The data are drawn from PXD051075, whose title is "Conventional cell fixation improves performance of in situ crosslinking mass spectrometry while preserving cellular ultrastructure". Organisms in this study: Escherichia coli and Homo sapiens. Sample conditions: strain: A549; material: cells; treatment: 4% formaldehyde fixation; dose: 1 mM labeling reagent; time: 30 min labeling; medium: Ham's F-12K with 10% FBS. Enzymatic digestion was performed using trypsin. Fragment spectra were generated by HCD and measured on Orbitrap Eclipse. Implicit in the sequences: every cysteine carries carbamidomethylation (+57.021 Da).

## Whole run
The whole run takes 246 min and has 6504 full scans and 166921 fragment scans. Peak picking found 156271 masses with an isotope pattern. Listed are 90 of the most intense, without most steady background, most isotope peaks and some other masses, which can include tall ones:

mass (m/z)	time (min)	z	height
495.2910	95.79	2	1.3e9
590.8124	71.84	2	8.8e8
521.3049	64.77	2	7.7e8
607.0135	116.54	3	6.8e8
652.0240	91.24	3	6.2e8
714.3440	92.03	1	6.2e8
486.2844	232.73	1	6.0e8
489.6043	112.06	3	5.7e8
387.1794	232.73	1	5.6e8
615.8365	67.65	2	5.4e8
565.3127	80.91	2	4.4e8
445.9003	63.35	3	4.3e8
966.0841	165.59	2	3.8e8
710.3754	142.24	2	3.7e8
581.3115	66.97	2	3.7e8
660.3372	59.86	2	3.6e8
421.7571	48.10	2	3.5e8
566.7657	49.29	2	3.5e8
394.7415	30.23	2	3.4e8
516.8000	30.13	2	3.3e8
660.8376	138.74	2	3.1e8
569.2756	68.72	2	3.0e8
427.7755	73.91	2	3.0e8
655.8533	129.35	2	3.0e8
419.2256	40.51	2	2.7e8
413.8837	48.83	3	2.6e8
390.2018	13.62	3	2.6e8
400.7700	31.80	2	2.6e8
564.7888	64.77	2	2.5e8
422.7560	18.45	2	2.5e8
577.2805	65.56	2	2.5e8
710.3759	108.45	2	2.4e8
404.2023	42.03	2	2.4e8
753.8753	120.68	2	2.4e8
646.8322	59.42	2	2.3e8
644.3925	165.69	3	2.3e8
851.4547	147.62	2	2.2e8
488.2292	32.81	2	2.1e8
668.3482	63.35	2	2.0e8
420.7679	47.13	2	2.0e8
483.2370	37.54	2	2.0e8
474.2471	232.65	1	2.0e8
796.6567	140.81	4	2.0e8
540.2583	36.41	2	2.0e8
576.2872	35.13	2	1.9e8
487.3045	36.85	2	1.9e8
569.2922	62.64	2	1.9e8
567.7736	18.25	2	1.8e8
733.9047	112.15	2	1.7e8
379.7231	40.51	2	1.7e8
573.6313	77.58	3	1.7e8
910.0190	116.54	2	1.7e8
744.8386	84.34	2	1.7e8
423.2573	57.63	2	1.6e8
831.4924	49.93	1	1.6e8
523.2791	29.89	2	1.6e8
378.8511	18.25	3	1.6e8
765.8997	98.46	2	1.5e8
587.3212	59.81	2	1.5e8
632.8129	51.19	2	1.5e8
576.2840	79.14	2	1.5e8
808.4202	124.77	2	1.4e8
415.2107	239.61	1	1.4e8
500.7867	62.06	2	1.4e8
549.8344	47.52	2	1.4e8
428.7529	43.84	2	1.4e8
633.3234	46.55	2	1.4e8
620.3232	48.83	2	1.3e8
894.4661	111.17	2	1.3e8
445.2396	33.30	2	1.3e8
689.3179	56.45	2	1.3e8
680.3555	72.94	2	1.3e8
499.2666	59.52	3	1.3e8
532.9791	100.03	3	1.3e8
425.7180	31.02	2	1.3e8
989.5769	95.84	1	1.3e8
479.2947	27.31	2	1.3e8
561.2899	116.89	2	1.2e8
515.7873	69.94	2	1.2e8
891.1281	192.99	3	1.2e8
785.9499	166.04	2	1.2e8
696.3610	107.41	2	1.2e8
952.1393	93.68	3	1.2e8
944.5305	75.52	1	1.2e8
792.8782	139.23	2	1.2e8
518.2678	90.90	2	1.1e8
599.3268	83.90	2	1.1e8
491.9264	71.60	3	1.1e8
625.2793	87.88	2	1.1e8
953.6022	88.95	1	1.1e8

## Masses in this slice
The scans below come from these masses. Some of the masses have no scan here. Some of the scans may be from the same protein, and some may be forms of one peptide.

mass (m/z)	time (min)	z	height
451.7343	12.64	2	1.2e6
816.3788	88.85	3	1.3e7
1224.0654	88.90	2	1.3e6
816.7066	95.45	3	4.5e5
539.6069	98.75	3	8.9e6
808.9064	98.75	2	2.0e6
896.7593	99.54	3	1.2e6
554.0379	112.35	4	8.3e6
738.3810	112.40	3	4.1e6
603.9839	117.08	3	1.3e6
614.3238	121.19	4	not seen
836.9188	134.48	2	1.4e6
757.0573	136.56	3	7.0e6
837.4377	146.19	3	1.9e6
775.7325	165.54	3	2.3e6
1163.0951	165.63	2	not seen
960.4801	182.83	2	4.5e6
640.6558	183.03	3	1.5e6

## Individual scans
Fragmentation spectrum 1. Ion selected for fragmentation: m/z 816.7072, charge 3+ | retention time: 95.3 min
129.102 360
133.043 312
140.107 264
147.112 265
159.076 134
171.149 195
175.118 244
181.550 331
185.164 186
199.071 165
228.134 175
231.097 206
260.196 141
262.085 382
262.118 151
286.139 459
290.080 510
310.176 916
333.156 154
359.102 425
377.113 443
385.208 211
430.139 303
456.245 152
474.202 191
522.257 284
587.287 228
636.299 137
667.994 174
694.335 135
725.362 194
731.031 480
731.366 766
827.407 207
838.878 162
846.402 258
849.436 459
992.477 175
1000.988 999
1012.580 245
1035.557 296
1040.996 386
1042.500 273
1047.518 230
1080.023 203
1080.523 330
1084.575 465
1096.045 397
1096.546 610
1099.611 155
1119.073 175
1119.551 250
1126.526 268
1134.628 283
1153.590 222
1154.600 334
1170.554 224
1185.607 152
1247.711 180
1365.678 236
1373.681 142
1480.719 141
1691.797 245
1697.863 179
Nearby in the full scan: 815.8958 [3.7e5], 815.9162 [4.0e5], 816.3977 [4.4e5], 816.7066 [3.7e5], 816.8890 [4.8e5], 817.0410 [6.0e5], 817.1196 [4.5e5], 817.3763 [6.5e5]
Potential peptides: {"CESAPGCGVWQRPVIDNPN[+0.9840]YK": "fairly confident"}
Source protein: Calnexin (CANX, P27824)
Matched peaks: y1-H2O = 129.102, a1 = 133.043, y1 = 147.112, a2 = 262.085, b2 = 290.080, y2 = 310.176, b3-H2O = 359.102, b3 = 377.113, b4-H2O = 430.139, y4 = 522.257, y5 = 636.299, y7-H2O = 846.402, y17-NH3++ = 992.477, y17++ = 1000.988, y19++ = 1080.023, y19++ isotope = 1080.523

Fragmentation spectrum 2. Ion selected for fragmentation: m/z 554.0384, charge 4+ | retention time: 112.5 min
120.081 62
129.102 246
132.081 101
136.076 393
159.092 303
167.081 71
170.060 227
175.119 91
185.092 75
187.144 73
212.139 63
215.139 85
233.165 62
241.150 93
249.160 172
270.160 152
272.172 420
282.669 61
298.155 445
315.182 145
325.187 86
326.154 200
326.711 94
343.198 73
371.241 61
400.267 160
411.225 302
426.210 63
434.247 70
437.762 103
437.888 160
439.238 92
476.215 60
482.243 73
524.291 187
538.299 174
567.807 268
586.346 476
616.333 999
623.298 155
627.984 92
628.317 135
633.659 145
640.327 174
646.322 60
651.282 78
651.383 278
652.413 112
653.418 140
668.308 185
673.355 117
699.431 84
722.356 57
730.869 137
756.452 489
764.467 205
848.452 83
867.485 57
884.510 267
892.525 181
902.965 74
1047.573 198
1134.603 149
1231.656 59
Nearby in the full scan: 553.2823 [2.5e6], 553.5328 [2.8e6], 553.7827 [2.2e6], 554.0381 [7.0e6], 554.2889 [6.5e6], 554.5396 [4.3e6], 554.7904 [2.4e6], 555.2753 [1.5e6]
Potential peptides: {"WKPPMIDNPSYQGIWKPR": "confident"}
Source protein: Calnexin (CANX, P27824)
Matched peaks: Y immonium = 136.076, W immonium = 159.092, internal PS-H2O = 167.081, y1 = 175.119, internal PS = 185.092, y2 = 272.172, b2-NH3 = 298.155, b2 = 315.182, internal PPM = 326.154, y3 = 400.267, y10+++ = 411.225, b7-NH3++ = 426.210, y7-NH3++ = 434.247, internal PPMI = 439.238, internal PSYQ = 476.215, y8++ = 524.291, y9++ = 567.807, y4 = 586.346, y10++ = 616.333, b5-NH3 = 623.298, y16+++ = 633.659, b5 = 640.327, internal PSYQGI = 646.322, internal PPMIDN = 668.308, y11++ = 673.355, y5 = 699.431, y12-NH3++ = 722.356, y12++ = 730.869, y6 = 756.452, y7-NH3 = 867.485, y7 = 884.510, y8 = 1047.573, y9 = 1134.603, y10 = 1231.656
Apparently also in the isolation window: LTQILSYLR (2+, m/z 553.83): b2 = 215.139, b3 = 343.198, y4 = 538.299, y5 = 651.383, y6 = 764.467, y7 = 892.525

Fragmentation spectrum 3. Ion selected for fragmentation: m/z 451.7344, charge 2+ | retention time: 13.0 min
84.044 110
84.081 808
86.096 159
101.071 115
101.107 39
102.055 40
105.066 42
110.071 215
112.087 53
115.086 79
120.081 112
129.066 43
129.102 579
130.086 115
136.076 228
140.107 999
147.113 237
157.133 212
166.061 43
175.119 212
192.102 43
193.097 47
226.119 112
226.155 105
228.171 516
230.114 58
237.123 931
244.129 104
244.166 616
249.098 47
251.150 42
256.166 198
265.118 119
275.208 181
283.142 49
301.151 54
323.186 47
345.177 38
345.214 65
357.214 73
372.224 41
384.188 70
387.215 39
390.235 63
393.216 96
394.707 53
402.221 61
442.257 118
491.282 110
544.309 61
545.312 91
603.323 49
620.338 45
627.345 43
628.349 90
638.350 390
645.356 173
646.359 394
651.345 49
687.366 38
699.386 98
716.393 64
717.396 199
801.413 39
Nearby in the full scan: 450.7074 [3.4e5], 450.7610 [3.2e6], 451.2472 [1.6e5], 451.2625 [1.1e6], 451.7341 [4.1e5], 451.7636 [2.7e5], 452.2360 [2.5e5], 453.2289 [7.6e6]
Potential peptides: {"TYFTDKK": "confident"}
Source protein: Calnexin (CANX, P27824)
Matched peaks: K-NH3 immonium = 84.081, K immonium = 101.107, F immonium = 120.081, y1-H2O = 129.102, y1-NH3 = 130.086, Y immonium = 136.076, y1 = 147.113, a2 = 237.123, b2 = 265.118, y2 = 275.208, internal TDK = 345.177, y3-H2O = 372.224, a3 = 384.188, y3 = 390.235, y4 = 491.282, y5-H2O = 620.338, y5 = 638.350, y6 = 801.413

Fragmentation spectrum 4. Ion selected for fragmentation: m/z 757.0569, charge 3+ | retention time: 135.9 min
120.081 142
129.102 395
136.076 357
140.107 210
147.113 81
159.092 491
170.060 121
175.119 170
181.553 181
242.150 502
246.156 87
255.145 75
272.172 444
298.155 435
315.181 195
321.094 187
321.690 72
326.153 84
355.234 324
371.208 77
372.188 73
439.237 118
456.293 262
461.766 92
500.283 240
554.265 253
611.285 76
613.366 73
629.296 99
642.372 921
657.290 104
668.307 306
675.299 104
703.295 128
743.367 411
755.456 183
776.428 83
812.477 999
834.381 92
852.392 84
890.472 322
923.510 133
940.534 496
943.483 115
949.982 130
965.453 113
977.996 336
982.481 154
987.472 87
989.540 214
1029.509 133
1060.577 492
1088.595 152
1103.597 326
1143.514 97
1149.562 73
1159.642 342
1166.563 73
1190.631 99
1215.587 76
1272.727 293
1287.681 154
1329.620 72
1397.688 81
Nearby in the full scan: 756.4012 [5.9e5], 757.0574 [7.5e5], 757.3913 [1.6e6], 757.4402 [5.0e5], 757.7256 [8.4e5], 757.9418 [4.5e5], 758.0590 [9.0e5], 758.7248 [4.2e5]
Against scan 2, the neutral mass is about 56.02 Da heavier. Shared peaks include that scan's b2, y1 and y2. Shifted by that mass: scan 2's y3 to 456.293, y4 to 642.372, y5 to 755.456, y6 to 812.477, y7 to 940.534.
Potential peptides: {"WKPPMIDNPSYQGIWK[+56.0262]PR": "fairly confident"}
Source protein: Calnexin (CANX, P27824)
Matched peaks: Y immonium = 136.076, W immonium = 159.092, y1 = 175.119, b4++ = 255.145, y2 = 272.172, b2-NH3 = 298.155, b2 = 315.181, y4++ = 321.690, internal PPM = 326.153, internal WK[+56.0262] = 371.208, internal PPMI = 439.237, y3 = 456.293, internal PPMID = 554.265, y4 = 642.372, internal PPMIDN = 668.307, y5 = 755.456, y6 = 812.477, y7-NH3 = 923.510, y7 = 940.534, b8-NH3 = 965.453, y16++ = 977.996, b8 = 982.481, y8 = 1103.597, b10 = 1166.563, y9 = 1190.631, y10 = 1287.681, b11 = 1329.620

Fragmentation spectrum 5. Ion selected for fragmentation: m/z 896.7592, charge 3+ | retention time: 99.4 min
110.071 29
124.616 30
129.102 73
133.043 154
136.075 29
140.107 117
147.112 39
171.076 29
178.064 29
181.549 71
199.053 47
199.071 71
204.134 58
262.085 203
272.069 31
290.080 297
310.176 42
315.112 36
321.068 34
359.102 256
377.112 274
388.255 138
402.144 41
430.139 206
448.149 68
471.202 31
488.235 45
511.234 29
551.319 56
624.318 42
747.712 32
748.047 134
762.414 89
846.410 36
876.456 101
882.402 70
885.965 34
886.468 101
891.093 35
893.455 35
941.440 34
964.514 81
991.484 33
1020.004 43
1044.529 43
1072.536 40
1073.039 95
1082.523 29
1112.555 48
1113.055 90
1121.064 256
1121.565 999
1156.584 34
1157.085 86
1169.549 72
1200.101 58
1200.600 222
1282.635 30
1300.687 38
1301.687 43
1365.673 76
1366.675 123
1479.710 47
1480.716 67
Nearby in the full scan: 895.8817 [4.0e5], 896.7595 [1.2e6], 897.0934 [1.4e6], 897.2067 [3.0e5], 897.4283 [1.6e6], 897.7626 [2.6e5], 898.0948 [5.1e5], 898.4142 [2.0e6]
Against scan 1, the neutral mass is about 240.16 Da heavier. Shared peaks include that scan's b2, b3 and y1. Shifted by that mass, divided by the ion's charge: scan 1's y4 to 762.414 (y6 here), y5 to 876.456 (y7 here), y17++ to 1121.064 (y19++ here), y19++ to 1200.101 (y21++ here).
Potential peptides: {"CESAPGCGVWQRPVIDNPNYK[+56.0262]GK": "fairly confident"}
Source protein: Calnexin (CANX, P27824)
Matched peaks: y1-H2O = 129.102, a1 = 133.043, Y immonium = 136.075, y1 = 147.112, y2 = 204.134, a2 = 262.085, b2-H2O = 272.069, b2 = 290.080, internal PGC = 315.112, b3-H2O = 359.102, b3 = 377.112, y3 = 388.255, b4-H2O = 430.139, b4 = 448.149, internal PGCGV = 471.202, y4 = 551.319, y6 = 762.414, y7 = 876.456, y14++ = 885.965, y8 = 991.484, y18++ = 1072.536, y18++ isotope = 1073.039, y19-NH3++ = 1112.555, y19-NH3++ isotope = 1113.055, y19++ = 1121.064, y20++ = 1156.584, y20++ isotope = 1157.085, y21++ = 1200.101, y11 = 1300.687, y11 isotope = 1301.687

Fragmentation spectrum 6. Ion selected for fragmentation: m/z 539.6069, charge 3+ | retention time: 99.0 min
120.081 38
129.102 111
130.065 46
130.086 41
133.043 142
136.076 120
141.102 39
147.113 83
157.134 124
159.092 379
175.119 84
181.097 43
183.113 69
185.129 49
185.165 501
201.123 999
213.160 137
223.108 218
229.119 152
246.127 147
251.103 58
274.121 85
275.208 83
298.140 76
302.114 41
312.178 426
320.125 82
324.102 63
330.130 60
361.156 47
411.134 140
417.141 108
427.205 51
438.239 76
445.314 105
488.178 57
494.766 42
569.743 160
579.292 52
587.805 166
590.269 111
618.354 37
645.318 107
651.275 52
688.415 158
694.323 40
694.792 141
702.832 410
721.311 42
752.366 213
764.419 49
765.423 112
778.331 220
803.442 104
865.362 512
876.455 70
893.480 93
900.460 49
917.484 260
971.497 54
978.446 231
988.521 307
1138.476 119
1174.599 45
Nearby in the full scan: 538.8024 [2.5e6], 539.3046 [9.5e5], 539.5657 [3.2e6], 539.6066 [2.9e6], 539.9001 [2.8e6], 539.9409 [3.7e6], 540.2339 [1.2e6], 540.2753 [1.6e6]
Potential peptides: {"IVDDWANDGWGLKK": "confident"}
Source protein: Calnexin (CANX, P27824)
Matched peaks: y1-H2O = 129.102, y1-NH3 = 130.086, y1 = 147.113, W immonium = 159.092, a2 = 185.165, b2 = 213.160, y2 = 275.208, internal VDD = 330.130, internal DDW = 417.141, y4 = 445.314, internal DDWA = 488.178, y9++ = 494.766, y10-NH3++ = 579.292, y10++ = 587.805, y11++ = 645.318, y6 = 688.415, y12-NH3++ = 694.323, y12++ = 702.832, y13++ = 752.366, y7 = 803.442, y8-NH3 = 900.460, y8 = 917.484, y9-NH3 = 971.497, y9 = 988.521, y10 = 1174.599
Apparently also in the isolation window: DLSYCLSGMYDHR (3+, m/z 539.57): y1 = 175.119, b2 = 229.119, y2 = 312.178, y3 = 427.205, y4 = 590.269, y5 = 721.311, y6 = 778.331, y7 = 865.362, y8 = 978.446, y9 = 1138.476

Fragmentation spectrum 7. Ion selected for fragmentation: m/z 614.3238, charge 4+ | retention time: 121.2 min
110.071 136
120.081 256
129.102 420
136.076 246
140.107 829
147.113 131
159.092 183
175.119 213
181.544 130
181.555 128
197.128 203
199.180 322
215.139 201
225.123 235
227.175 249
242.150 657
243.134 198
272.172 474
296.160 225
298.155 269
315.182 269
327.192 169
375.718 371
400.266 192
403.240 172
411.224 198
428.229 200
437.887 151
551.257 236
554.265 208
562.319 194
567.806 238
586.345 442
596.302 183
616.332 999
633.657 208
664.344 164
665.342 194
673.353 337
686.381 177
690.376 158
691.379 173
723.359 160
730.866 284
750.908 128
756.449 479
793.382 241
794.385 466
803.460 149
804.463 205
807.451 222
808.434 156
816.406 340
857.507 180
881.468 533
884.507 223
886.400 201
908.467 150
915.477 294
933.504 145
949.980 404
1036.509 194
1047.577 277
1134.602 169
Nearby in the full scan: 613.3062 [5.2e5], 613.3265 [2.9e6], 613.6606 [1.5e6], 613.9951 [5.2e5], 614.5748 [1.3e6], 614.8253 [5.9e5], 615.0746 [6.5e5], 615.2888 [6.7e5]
Relative to scan 2, the neutral mass is about 241.14 Da heavier. The peaks in common include that scan's y8, y9, y9++, y10++, y10+++, y11++, y12++ and y16+++. Shifted by that mass: scan 2's b5 to 881.468 (b7 here).
Potential peptides: {"GK[+56.0262]WKPPMIDNPSYQGIWKPR": "fairly confident"}
Source protein: Calnexin (CANX, P27824)
Matched peaks: Y immonium = 136.076, W immonium = 159.092, y1 = 175.119, b2-NH3 = 225.123, b2 = 242.150, y2 = 272.172, internal WK = 315.182, b5++ = 327.192, b6++ = 375.718, y3 = 400.266, y10+++ = 411.224, b3 = 428.229, internal PPMID = 554.265, y9++ = 567.806, y4 = 586.345, y10++ = 616.332, y16+++ = 633.657, y11-H2O++ = 664.344, y11++ = 673.353, y12++ = 730.866, y6 = 756.449, b7 = 881.468, y7 = 884.507, y16++ = 949.980, y8 = 1047.577, y9 = 1134.602

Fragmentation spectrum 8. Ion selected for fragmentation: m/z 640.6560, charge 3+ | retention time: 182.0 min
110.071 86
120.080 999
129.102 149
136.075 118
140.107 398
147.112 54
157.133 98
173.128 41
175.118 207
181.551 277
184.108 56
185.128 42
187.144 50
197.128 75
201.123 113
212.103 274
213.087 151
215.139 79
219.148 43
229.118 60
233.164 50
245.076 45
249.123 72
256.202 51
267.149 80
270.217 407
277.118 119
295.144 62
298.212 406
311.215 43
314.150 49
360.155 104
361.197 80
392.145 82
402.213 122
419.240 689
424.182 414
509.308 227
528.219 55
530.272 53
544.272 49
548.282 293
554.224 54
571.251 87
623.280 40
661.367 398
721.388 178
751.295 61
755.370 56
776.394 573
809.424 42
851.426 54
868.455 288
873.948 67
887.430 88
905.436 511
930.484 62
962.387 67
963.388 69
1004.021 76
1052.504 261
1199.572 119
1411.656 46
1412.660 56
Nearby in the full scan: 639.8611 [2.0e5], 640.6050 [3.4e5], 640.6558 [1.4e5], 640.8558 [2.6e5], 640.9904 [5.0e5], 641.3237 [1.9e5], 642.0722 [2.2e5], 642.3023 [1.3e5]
Potential peptides: {"[+56.0262]-KIPNPDFFEDLEPFR": "tentative", "K[+56.0262]IPNPDFFEDLEPFR": "doubtful"}
The fragments leave the site open.
Source protein: Calnexin (CANX, P27824)
Matched peaks for the first candidate: F immonium = 120.080, a1 = 157.133, y1 = 175.118, internal PN-CO = 184.108, b1 = 185.128, internal DL-CO = 201.123, internal PN = 212.103, internal PD = 213.087, internal DL = 229.118, internal ED = 245.076, internal FE-CO = 249.123, internal FF-CO = 267.149, a2 = 270.217, internal FE = 277.118, internal FF = 295.144, b2 = 298.212, internal PDF = 360.155, b6++ = 361.197, internal FED = 392.145, y3-NH3 = 402.213, y3 = 419.240, internal PNPD = 424.182, b4 = 509.308, y4-H2O = 530.272, y4 = 548.282, internal PNPDF = 571.251, y5 = 661.367, b6 = 721.388, internal PDFFED = 751.295, y6 = 776.394, b7-NH3 = 851.426, b7 = 868.455, y7-H2O = 887.430, y7 = 905.436, y8 = 1052.504, y9 = 1199.572, y11 = 1411.656, y11 isotope = 1412.660

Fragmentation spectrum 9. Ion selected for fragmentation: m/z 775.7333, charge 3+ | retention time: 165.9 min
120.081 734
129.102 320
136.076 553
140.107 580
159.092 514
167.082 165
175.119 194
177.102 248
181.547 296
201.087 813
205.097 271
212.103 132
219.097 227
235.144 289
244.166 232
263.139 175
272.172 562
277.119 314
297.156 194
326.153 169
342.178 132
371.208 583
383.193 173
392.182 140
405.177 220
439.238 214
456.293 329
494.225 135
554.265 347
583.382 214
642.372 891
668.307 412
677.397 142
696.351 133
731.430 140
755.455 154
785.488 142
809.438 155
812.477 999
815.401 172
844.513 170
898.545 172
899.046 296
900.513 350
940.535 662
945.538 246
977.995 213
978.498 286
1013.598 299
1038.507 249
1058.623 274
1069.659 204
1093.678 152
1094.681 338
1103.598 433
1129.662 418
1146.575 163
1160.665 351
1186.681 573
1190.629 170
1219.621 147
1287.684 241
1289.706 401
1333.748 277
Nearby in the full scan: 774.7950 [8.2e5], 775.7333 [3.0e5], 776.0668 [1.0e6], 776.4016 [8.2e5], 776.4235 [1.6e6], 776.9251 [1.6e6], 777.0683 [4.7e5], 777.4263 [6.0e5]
Relative to scan 4, this peptide measures about 56.03 Da heavier. The peaks in common include that scan's y4, y5, y6, y7, y8, y9, y10 and y16++. Moved by the same mass: scan 4's b2 to 371.208, b8 to 1038.507.
Potential peptides: {"WK[+56.0262]PPMIDNPSYQGIWK[+56.0262]PR": "fairly confident"}
Source protein: Calnexin (CANX, P27824)
Matched peaks: Y immonium = 136.076, W immonium = 159.092, y1 = 175.119, b2-H2O++ = 177.102, y2 = 272.172, internal PPM = 326.153, b2 = 371.208, internal PPMI = 439.238, y3 = 456.293, internal PPMID = 554.265, y4 = 642.372, internal PPMIDN = 668.307, b5 = 696.351, y5 = 755.455, b6 = 809.438, y6 = 812.477, y7 = 940.535, y16++ = 977.995, y16++ isotope = 978.498, b8 = 1038.507, y8 = 1103.598, y9 = 1190.629, y10 = 1287.684

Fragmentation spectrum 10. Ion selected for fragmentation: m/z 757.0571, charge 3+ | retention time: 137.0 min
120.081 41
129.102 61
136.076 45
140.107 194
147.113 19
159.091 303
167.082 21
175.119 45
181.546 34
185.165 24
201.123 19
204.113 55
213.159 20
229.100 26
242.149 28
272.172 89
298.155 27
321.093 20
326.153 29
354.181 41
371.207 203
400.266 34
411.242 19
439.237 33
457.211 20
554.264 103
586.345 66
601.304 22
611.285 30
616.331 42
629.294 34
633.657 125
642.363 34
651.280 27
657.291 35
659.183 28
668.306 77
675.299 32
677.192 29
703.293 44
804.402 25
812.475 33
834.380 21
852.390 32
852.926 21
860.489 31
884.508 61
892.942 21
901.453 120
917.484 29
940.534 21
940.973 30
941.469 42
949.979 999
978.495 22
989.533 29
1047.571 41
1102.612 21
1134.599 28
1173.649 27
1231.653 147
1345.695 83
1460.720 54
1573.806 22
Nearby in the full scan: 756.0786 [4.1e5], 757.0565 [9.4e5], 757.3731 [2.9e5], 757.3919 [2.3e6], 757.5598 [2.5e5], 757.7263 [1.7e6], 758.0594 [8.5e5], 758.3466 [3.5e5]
Compared with scan 9, the neutral mass is about 56.03 Da lighter. Recurring here: scan 9's b2, y1 and y2. Shifted by that mass: that scan's y3 to 400.266, y4 to 586.345, y7 to 884.508, y8 to 1047.571, y9 to 1134.599.
Potential peptides: {"WK[+56.0262]PPMIDNPSYQGIWKPR": "fairly confident"}
Source protein: Calnexin (CANX, P27824)
Matched peaks: Y immonium = 136.076, W immonium = 159.091, y1 = 175.119, internal PM = 229.100, y2 = 272.172, internal PPM = 326.153, b2-NH3 = 354.181, b2 = 371.207, y3 = 400.266, internal PPMI = 439.237, internal PMID = 457.211, internal PPMID = 554.264, y4 = 586.345, y15+++ = 601.304, y10++ = 616.331, y16+++ = 633.657, internal PPMIDN = 668.306, y14++ = 852.926, y7 = 884.508, y15-NH3++ = 892.942, y15++ = 901.453, y16-H2O++ = 940.973, y16-NH3++ = 941.469, y16++ = 949.979, y8 = 1047.571, y9 = 1134.599, y10 = 1231.653, y11 = 1345.695, y12 = 1460.720, y13 = 1573.806

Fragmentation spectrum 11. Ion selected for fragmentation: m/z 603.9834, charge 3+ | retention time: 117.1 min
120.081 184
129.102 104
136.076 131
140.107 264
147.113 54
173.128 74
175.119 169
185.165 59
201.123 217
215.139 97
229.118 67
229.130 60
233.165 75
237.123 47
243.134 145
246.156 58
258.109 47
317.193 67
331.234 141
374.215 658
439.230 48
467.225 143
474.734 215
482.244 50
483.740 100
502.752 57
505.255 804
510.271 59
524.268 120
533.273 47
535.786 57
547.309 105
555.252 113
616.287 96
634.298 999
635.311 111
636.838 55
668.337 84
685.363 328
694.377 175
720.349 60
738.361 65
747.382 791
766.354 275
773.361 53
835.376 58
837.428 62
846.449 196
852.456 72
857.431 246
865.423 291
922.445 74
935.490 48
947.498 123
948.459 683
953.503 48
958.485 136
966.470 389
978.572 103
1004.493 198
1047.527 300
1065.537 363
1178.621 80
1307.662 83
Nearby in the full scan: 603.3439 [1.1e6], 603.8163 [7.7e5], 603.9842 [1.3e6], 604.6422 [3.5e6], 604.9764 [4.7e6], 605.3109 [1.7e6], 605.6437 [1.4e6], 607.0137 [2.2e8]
Potential peptides: {"RPDADLK[+56.0262]TYFTDK[+56.0262]K": "tentative"}
Source protein: Calnexin (CANX, P27824), if the peptide is right
Matched peaks: F immonium = 120.081, y1-H2O = 129.102, Y immonium = 136.076, y1 = 147.113, y2 = 331.234, y4 = 547.309, b5 = 555.252, b6 = 668.337, y5 = 694.377, b7 = 852.456, b8-H2O = 935.490, b8 = 953.503, y7 = 958.485

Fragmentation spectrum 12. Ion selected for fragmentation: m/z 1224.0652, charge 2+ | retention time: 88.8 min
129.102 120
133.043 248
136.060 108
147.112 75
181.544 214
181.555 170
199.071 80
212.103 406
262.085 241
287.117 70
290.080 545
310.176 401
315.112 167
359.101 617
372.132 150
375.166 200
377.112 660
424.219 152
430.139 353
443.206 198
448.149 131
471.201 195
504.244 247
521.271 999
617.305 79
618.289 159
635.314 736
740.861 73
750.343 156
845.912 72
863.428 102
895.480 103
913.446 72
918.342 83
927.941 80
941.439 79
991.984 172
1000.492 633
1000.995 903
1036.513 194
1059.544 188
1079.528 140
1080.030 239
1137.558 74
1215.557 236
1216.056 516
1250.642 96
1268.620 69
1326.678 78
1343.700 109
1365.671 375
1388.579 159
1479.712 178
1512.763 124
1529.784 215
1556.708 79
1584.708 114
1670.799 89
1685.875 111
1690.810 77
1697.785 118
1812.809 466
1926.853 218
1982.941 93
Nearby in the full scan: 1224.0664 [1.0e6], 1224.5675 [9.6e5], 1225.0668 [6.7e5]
Compared with scan 1, this peptide measures about 0.98 Da lighter. Shared peaks include scan 1's b2, b3, y1 and y2. Shifted by that mass, divided by the ion's charge: that scan's y4 to 521.271, y5 to 635.314, y17++ to 1000.492, y19++ to 1079.528.
Potential peptides: {"CESAPGCGVWQRPVIDNPNYK": "confident"}
Source protein: Calnexin (CANX, P27824)
Matched peaks: y1-H2O = 129.102, a1 = 133.043, y1 = 147.112, internal NP = 212.103, a2 = 262.085, b2 = 290.080, y2 = 310.176, internal PGC = 315.112, b3-H2O = 359.101, internal PGCG = 372.132, internal PNY = 375.166, b3 = 377.112, y3 = 424.219, b4-H2O = 430.139, b4 = 448.149, internal PGCGV = 471.201, y4-NH3 = 504.244, y4 = 521.271, y5-NH3 = 618.289, y5 = 635.314, y6 = 750.343, y7 = 863.428, b9 = 918.342, y17-NH3++ = 991.984, y17++ = 1000.492, y17++ isotope = 1000.995, y9 = 1059.544, y19++ = 1079.528, y19++ isotope = 1080.030, p-NH3++ = 1215.557, p-NH3++ isotope = 1216.056, y11-NH3 = 1326.678, y11 = 1343.700, b12 = 1388.579, y12-NH3 = 1512.763, y12 = 1529.784, a14 = 1556.708, b14 = 1584.708, y14 = 1685.875, b15 = 1697.785, b16 = 1812.809, b17 = 1926.853, y17-NH3 = 1982.941

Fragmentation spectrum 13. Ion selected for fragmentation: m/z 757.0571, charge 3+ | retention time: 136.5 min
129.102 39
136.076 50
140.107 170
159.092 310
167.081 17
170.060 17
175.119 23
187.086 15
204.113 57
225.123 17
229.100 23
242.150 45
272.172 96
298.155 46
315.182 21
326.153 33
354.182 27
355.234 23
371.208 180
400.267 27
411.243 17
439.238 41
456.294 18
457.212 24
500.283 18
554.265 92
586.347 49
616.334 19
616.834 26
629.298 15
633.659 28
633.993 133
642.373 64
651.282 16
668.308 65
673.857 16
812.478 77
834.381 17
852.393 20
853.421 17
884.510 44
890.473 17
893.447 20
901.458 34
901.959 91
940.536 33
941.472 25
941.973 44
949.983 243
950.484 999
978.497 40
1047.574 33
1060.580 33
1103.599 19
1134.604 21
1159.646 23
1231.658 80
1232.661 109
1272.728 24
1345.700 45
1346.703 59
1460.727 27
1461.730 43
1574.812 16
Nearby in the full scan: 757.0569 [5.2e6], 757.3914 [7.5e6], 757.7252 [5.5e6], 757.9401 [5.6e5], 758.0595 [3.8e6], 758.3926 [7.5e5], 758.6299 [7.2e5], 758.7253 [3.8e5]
The same precursor as scan 10. The peaks in common include scan 10's y9, y10, y10++, y11, y12, y15++, y16++ and y16+++.
Potential peptides: {"WK[+56.0262]PPMIDNPSYQGIWKPR": "fairly confident"}
Source protein: Calnexin (CANX, P27824)
Matched peaks: Y immonium = 136.076, W immonium = 159.092, y1 = 175.119, y2 = 272.172, internal PPM = 326.153, b2-NH3 = 354.182, b2 = 371.208, y3 = 400.267, internal PPMI = 439.238, internal PMID = 457.212, internal PPMID = 554.265, y4 = 586.347, y10++ = 616.334, y10++ isotope = 616.834, y16+++ = 633.659, internal PPMIDN = 668.308, y7 = 884.510, y15++ = 901.458, y16-NH3++ = 941.472, y16-NH3++ isotope = 941.973, y16++ = 949.983, y8 = 1047.574, y9 = 1134.604, y10 = 1231.658, y10 isotope = 1232.661, y11 = 1345.700, y11 isotope = 1346.703, y12 = 1460.727, y12 isotope = 1461.730

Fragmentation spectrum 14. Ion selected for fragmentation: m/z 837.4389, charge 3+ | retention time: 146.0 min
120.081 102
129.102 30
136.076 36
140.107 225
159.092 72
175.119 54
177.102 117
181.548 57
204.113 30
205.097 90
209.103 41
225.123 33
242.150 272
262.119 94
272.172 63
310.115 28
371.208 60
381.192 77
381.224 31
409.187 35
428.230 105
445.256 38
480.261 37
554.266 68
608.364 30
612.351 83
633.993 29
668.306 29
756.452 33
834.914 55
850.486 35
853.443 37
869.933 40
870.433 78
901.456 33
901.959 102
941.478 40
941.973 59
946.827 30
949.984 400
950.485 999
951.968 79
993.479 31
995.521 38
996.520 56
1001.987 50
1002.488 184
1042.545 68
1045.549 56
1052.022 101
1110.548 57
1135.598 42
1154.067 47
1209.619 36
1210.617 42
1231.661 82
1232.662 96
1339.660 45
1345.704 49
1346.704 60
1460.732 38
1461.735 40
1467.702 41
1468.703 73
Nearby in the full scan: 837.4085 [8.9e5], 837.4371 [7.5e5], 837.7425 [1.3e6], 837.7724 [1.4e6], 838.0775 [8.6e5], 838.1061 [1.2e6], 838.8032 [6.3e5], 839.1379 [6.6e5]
Against scan 7, this peptide measures about 56.03 Da heavier. Shared peaks include that scan's b2, b3, y1, y2, y6 and y16++.
Potential peptides: {"GK[+56.0262]WK[+56.0262]PPMIDNPSYQGIWKPR": "fairly confident"}
Source protein: Calnexin (CANX, P27824)
Matched peaks: Y immonium = 136.076, W immonium = 159.092, y1 = 175.119, b2-NH3 = 225.123, b2 = 242.150, y2 = 272.172, b3 = 428.230, internal PPMID = 554.266, b4 = 612.351, internal PPMIDN = 668.306, y6 = 756.452, y15++ = 901.456, y16-NH3++ = 941.478, y16-NH3++ isotope = 941.973, y16++ = 949.984, y10 = 1231.661, y10 isotope = 1232.662, y11 = 1345.704, y11 isotope = 1346.704, y12 = 1460.732, y12 isotope = 1461.735

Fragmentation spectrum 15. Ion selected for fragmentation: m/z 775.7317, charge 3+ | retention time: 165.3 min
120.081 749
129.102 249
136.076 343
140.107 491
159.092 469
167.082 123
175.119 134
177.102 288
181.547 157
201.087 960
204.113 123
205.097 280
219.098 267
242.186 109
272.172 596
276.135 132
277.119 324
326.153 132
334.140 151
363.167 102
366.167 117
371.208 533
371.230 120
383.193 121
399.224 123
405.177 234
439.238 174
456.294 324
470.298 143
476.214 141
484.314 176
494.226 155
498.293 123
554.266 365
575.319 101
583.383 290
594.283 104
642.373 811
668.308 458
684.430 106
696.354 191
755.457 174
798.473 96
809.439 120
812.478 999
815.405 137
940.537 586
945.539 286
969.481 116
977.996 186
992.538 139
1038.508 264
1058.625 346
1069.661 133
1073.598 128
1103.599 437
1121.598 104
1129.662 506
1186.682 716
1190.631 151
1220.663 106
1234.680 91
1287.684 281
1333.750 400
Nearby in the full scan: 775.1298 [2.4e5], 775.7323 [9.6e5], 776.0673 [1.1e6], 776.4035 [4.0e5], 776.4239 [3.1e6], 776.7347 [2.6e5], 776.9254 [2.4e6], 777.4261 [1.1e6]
Same precursor as scan 9. Shared peaks include that scan's y4, y5, y6, y7, y8, y9, y10 and y16++.
Potential peptides: {"WK[+56.0262]PPMIDNPSYQGIWK[+56.0262]PR": "fairly confident"}
Source protein: Calnexin (CANX, P27824)
Matched peaks: Y immonium = 136.076, W immonium = 159.092, y1 = 175.119, b2-H2O++ = 177.102, y2 = 272.172, internal PPM = 326.153, b2 = 371.208, internal PPMI = 439.238, y3 = 456.294, internal PSYQ = 476.214, internal PPMID = 554.266, y4 = 642.373, internal PPMIDN = 668.308, b5 = 696.354, y5 = 755.457, b6 = 809.439, y6 = 812.478, y7 = 940.537, y16-NH3++ = 969.481, y16++ = 977.996, b8 = 1038.508, y8 = 1103.599, y9 = 1190.631, y10 = 1287.684

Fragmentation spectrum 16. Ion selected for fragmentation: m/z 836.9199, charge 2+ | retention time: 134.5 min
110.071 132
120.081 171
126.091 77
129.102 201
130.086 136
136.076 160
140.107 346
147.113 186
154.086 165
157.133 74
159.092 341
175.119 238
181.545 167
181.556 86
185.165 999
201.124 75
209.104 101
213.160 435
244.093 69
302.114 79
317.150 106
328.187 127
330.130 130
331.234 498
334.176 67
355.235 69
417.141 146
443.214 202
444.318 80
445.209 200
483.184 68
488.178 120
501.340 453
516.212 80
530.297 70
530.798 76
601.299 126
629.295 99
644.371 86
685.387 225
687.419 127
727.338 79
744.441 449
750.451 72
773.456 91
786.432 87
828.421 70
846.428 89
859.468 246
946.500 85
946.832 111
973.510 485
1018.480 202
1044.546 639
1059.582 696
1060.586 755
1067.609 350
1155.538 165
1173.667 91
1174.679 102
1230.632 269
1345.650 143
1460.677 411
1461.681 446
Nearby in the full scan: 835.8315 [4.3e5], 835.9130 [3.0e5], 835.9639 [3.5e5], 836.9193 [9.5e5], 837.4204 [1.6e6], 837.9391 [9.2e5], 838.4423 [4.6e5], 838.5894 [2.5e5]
Compared with scan 6, the neutral mass is about 56.03 Da heavier. Recurring here: that scan's b2 and y1. Shifted by that mass: scan 6's y2 to 331.234, y4 to 501.340, y6 to 744.441, y7 to 859.468, y8 to 973.510.
Potential peptides: {"IVDDWANDGWGLK[+56.0262]K": "fairly confident"}
Source protein: Calnexin (CANX, P27824)
Matched peaks: y1-H2O = 129.102, y1-NH3 = 130.086, y1 = 147.113, W immonium = 159.092, a2 = 185.165, b2 = 213.160, internal DW = 302.114, b3 = 328.187, internal VDD = 330.130, y2 = 331.234, internal GLK[+56.0262] = 355.235, internal DDW = 417.141, b4 = 443.214, y3 = 444.318, internal DDWA = 488.178, y4 = 501.340, internal VDDW = 516.212, a5 = 601.299, b5 = 629.295, y5 = 687.419, y6 = 744.441, y7 = 859.468, y8 = 973.510, y9 = 1044.546, y10 = 1230.632, y11 = 1345.650, y12 = 1460.677, y12 isotope = 1461.681

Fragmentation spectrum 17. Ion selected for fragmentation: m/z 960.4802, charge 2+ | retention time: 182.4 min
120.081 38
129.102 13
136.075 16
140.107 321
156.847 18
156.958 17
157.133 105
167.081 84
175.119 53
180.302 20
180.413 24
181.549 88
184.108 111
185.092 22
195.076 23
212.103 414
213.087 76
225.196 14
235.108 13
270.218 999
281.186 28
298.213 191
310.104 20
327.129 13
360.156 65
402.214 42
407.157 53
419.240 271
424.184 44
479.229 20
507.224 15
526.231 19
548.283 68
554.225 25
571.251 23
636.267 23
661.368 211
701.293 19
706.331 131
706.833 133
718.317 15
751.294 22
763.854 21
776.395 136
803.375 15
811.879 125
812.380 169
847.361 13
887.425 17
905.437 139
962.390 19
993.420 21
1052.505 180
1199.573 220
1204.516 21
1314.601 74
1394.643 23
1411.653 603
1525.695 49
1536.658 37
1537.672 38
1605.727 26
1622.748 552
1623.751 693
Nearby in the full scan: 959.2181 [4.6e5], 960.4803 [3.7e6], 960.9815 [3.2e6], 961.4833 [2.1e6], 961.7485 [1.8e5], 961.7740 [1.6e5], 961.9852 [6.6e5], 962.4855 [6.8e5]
Potential peptides: {"K[+56.0262]IPNPDFFEDLEPFR": "fairly confident"}
Source protein: Calnexin (CANX, P27824)
Matched peaks: F immonium = 120.081, a1 = 157.133, y1 = 175.119, internal PN-CO = 184.108, internal PD-CO = 185.092, internal PN = 212.103, internal PD = 213.087, a2 = 270.218, b2-NH3 = 281.186, b2 = 298.213, internal NPD = 327.129, internal PDF = 360.156, y3-NH3 = 402.214, y3 = 419.240, internal FFE = 424.184, internal PDFF = 507.224, y4 = 548.283, internal PNPDF = 571.251, internal PDFFE = 636.267, y5 = 661.368, y11++ = 706.331, y11++ isotope = 706.833, internal PNPDFF = 718.317, internal PDFFED = 751.294, y6 = 776.395, y13++ = 811.879, y13++ isotope = 812.380, y7-H2O = 887.425, y7 = 905.437, y8 = 1052.505, y9 = 1199.573, y10 = 1314.601, y11 = 1411.653, y12 = 1525.695, y13-NH3 = 1605.727, y13 = 1622.748, y13 isotope = 1623.751

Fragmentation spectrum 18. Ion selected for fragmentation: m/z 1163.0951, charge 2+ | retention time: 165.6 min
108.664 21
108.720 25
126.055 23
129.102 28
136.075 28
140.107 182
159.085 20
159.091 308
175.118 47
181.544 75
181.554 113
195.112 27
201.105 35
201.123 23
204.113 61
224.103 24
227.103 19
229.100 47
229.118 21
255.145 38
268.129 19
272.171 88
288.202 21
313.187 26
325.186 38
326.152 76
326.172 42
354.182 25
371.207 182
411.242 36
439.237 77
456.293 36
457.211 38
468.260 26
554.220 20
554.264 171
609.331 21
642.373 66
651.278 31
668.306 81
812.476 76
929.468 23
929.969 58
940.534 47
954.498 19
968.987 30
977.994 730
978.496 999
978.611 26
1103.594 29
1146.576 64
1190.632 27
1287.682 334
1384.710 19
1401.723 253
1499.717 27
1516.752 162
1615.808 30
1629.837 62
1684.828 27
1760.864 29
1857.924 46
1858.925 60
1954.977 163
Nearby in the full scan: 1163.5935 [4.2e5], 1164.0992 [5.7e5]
The same neutral mass as scan 15, at another charge and at about the same time. Shared peaks include scan 15's y3, y4, y6, y7, y8, y9, y10 and y16++.
Potential peptides: {"WK[+56.0262]PPMIDNPSYQGIWK[+56.0262]PR": "fairly confident"}
Source protein: Calnexin (CANX, P27824)
Matched peaks: Y immonium = 136.075, W immonium = 159.091, y1 = 175.118, internal PP = 195.112, internal PM-CO = 201.105, internal ID-CO = 201.123, internal PM = 229.100, internal ID = 229.118, y2-NH3 = 255.145, y2 = 272.171, internal PPM = 326.152, b2-NH3 = 354.182, b2 = 371.207, internal PPMI = 439.237, y3 = 456.293, internal PMID = 457.211, b3 = 468.260, internal PPMID = 554.264, y4 = 642.373, internal PPMIDN = 668.306, y6 = 812.476, y15++ = 929.468, y7 = 940.534, y16-H2O++ = 968.987, y16++ = 977.994, y16++ isotope = 978.496, y8 = 1103.594, y9 = 1190.632, y10 = 1287.682, y11-NH3 = 1384.710, y11 = 1401.723, y12-NH3 = 1499.717, y12 = 1516.752, y13 = 1629.837, y14 = 1760.864, y15 = 1857.924, y15 isotope = 1858.925, y16 = 1954.977

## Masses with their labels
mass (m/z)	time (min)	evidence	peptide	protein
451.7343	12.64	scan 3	TYFTDKK	CANX
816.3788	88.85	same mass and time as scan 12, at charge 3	CESAPGCGVWQRPVIDNPNYK	CANX
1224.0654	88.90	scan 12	CESAPGCGVWQRPVIDNPNYK	CANX
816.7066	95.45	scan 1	CESAPGCGVWQRPVIDNPN[+0.9840]YK	CANX
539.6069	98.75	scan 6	IVDDWANDGWGLKK	CANX
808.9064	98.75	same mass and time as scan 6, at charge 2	IVDDWANDGWGLKK	CANX
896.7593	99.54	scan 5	CESAPGCGVWQRPVIDNPNYK[+56.0262]GK	CANX
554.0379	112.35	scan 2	WKPPMIDNPSYQGIWKPR	CANX
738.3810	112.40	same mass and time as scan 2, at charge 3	WKPPMIDNPSYQGIWKPR	CANX
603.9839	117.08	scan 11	RPDADLK[+56.0262]TYFTDK[+56.0262]K (only a guess)	CANX, if the peptide is right
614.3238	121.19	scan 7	GK[+56.0262]WKPPMIDNPSYQGIWKPR	CANX
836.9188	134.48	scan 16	IVDDWANDGWGLK[+56.0262]K	CANX
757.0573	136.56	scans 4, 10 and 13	WKPPMIDNPSYQGIWK[+56.0262]PR	CANX
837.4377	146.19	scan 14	GK[+56.0262]WK[+56.0262]PPMIDNPSYQGIWKPR	CANX
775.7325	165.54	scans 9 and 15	WK[+56.0262]PPMIDNPSYQGIWK[+56.0262]PR	CANX
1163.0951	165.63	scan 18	WK[+56.0262]PPMIDNPSYQGIWK[+56.0262]PR	CANX
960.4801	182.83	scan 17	K[+56.0262]IPNPDFFEDLEPFR	CANX
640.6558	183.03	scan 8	[+56.0262]-KIPNPDFFEDLEPFR (site uncertain)	CANX

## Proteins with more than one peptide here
- Scans 1, 2, 3, 4, 5, 6, 7, 8, 9, 10, 12, 13, 14, 15, 16, 17 and 18: 7 peptides of Calnexin (CANX, P27824). These scans cover residues 228-234, 360-415 and 446-459 of its 592 residues. Scan 11 may belong here too.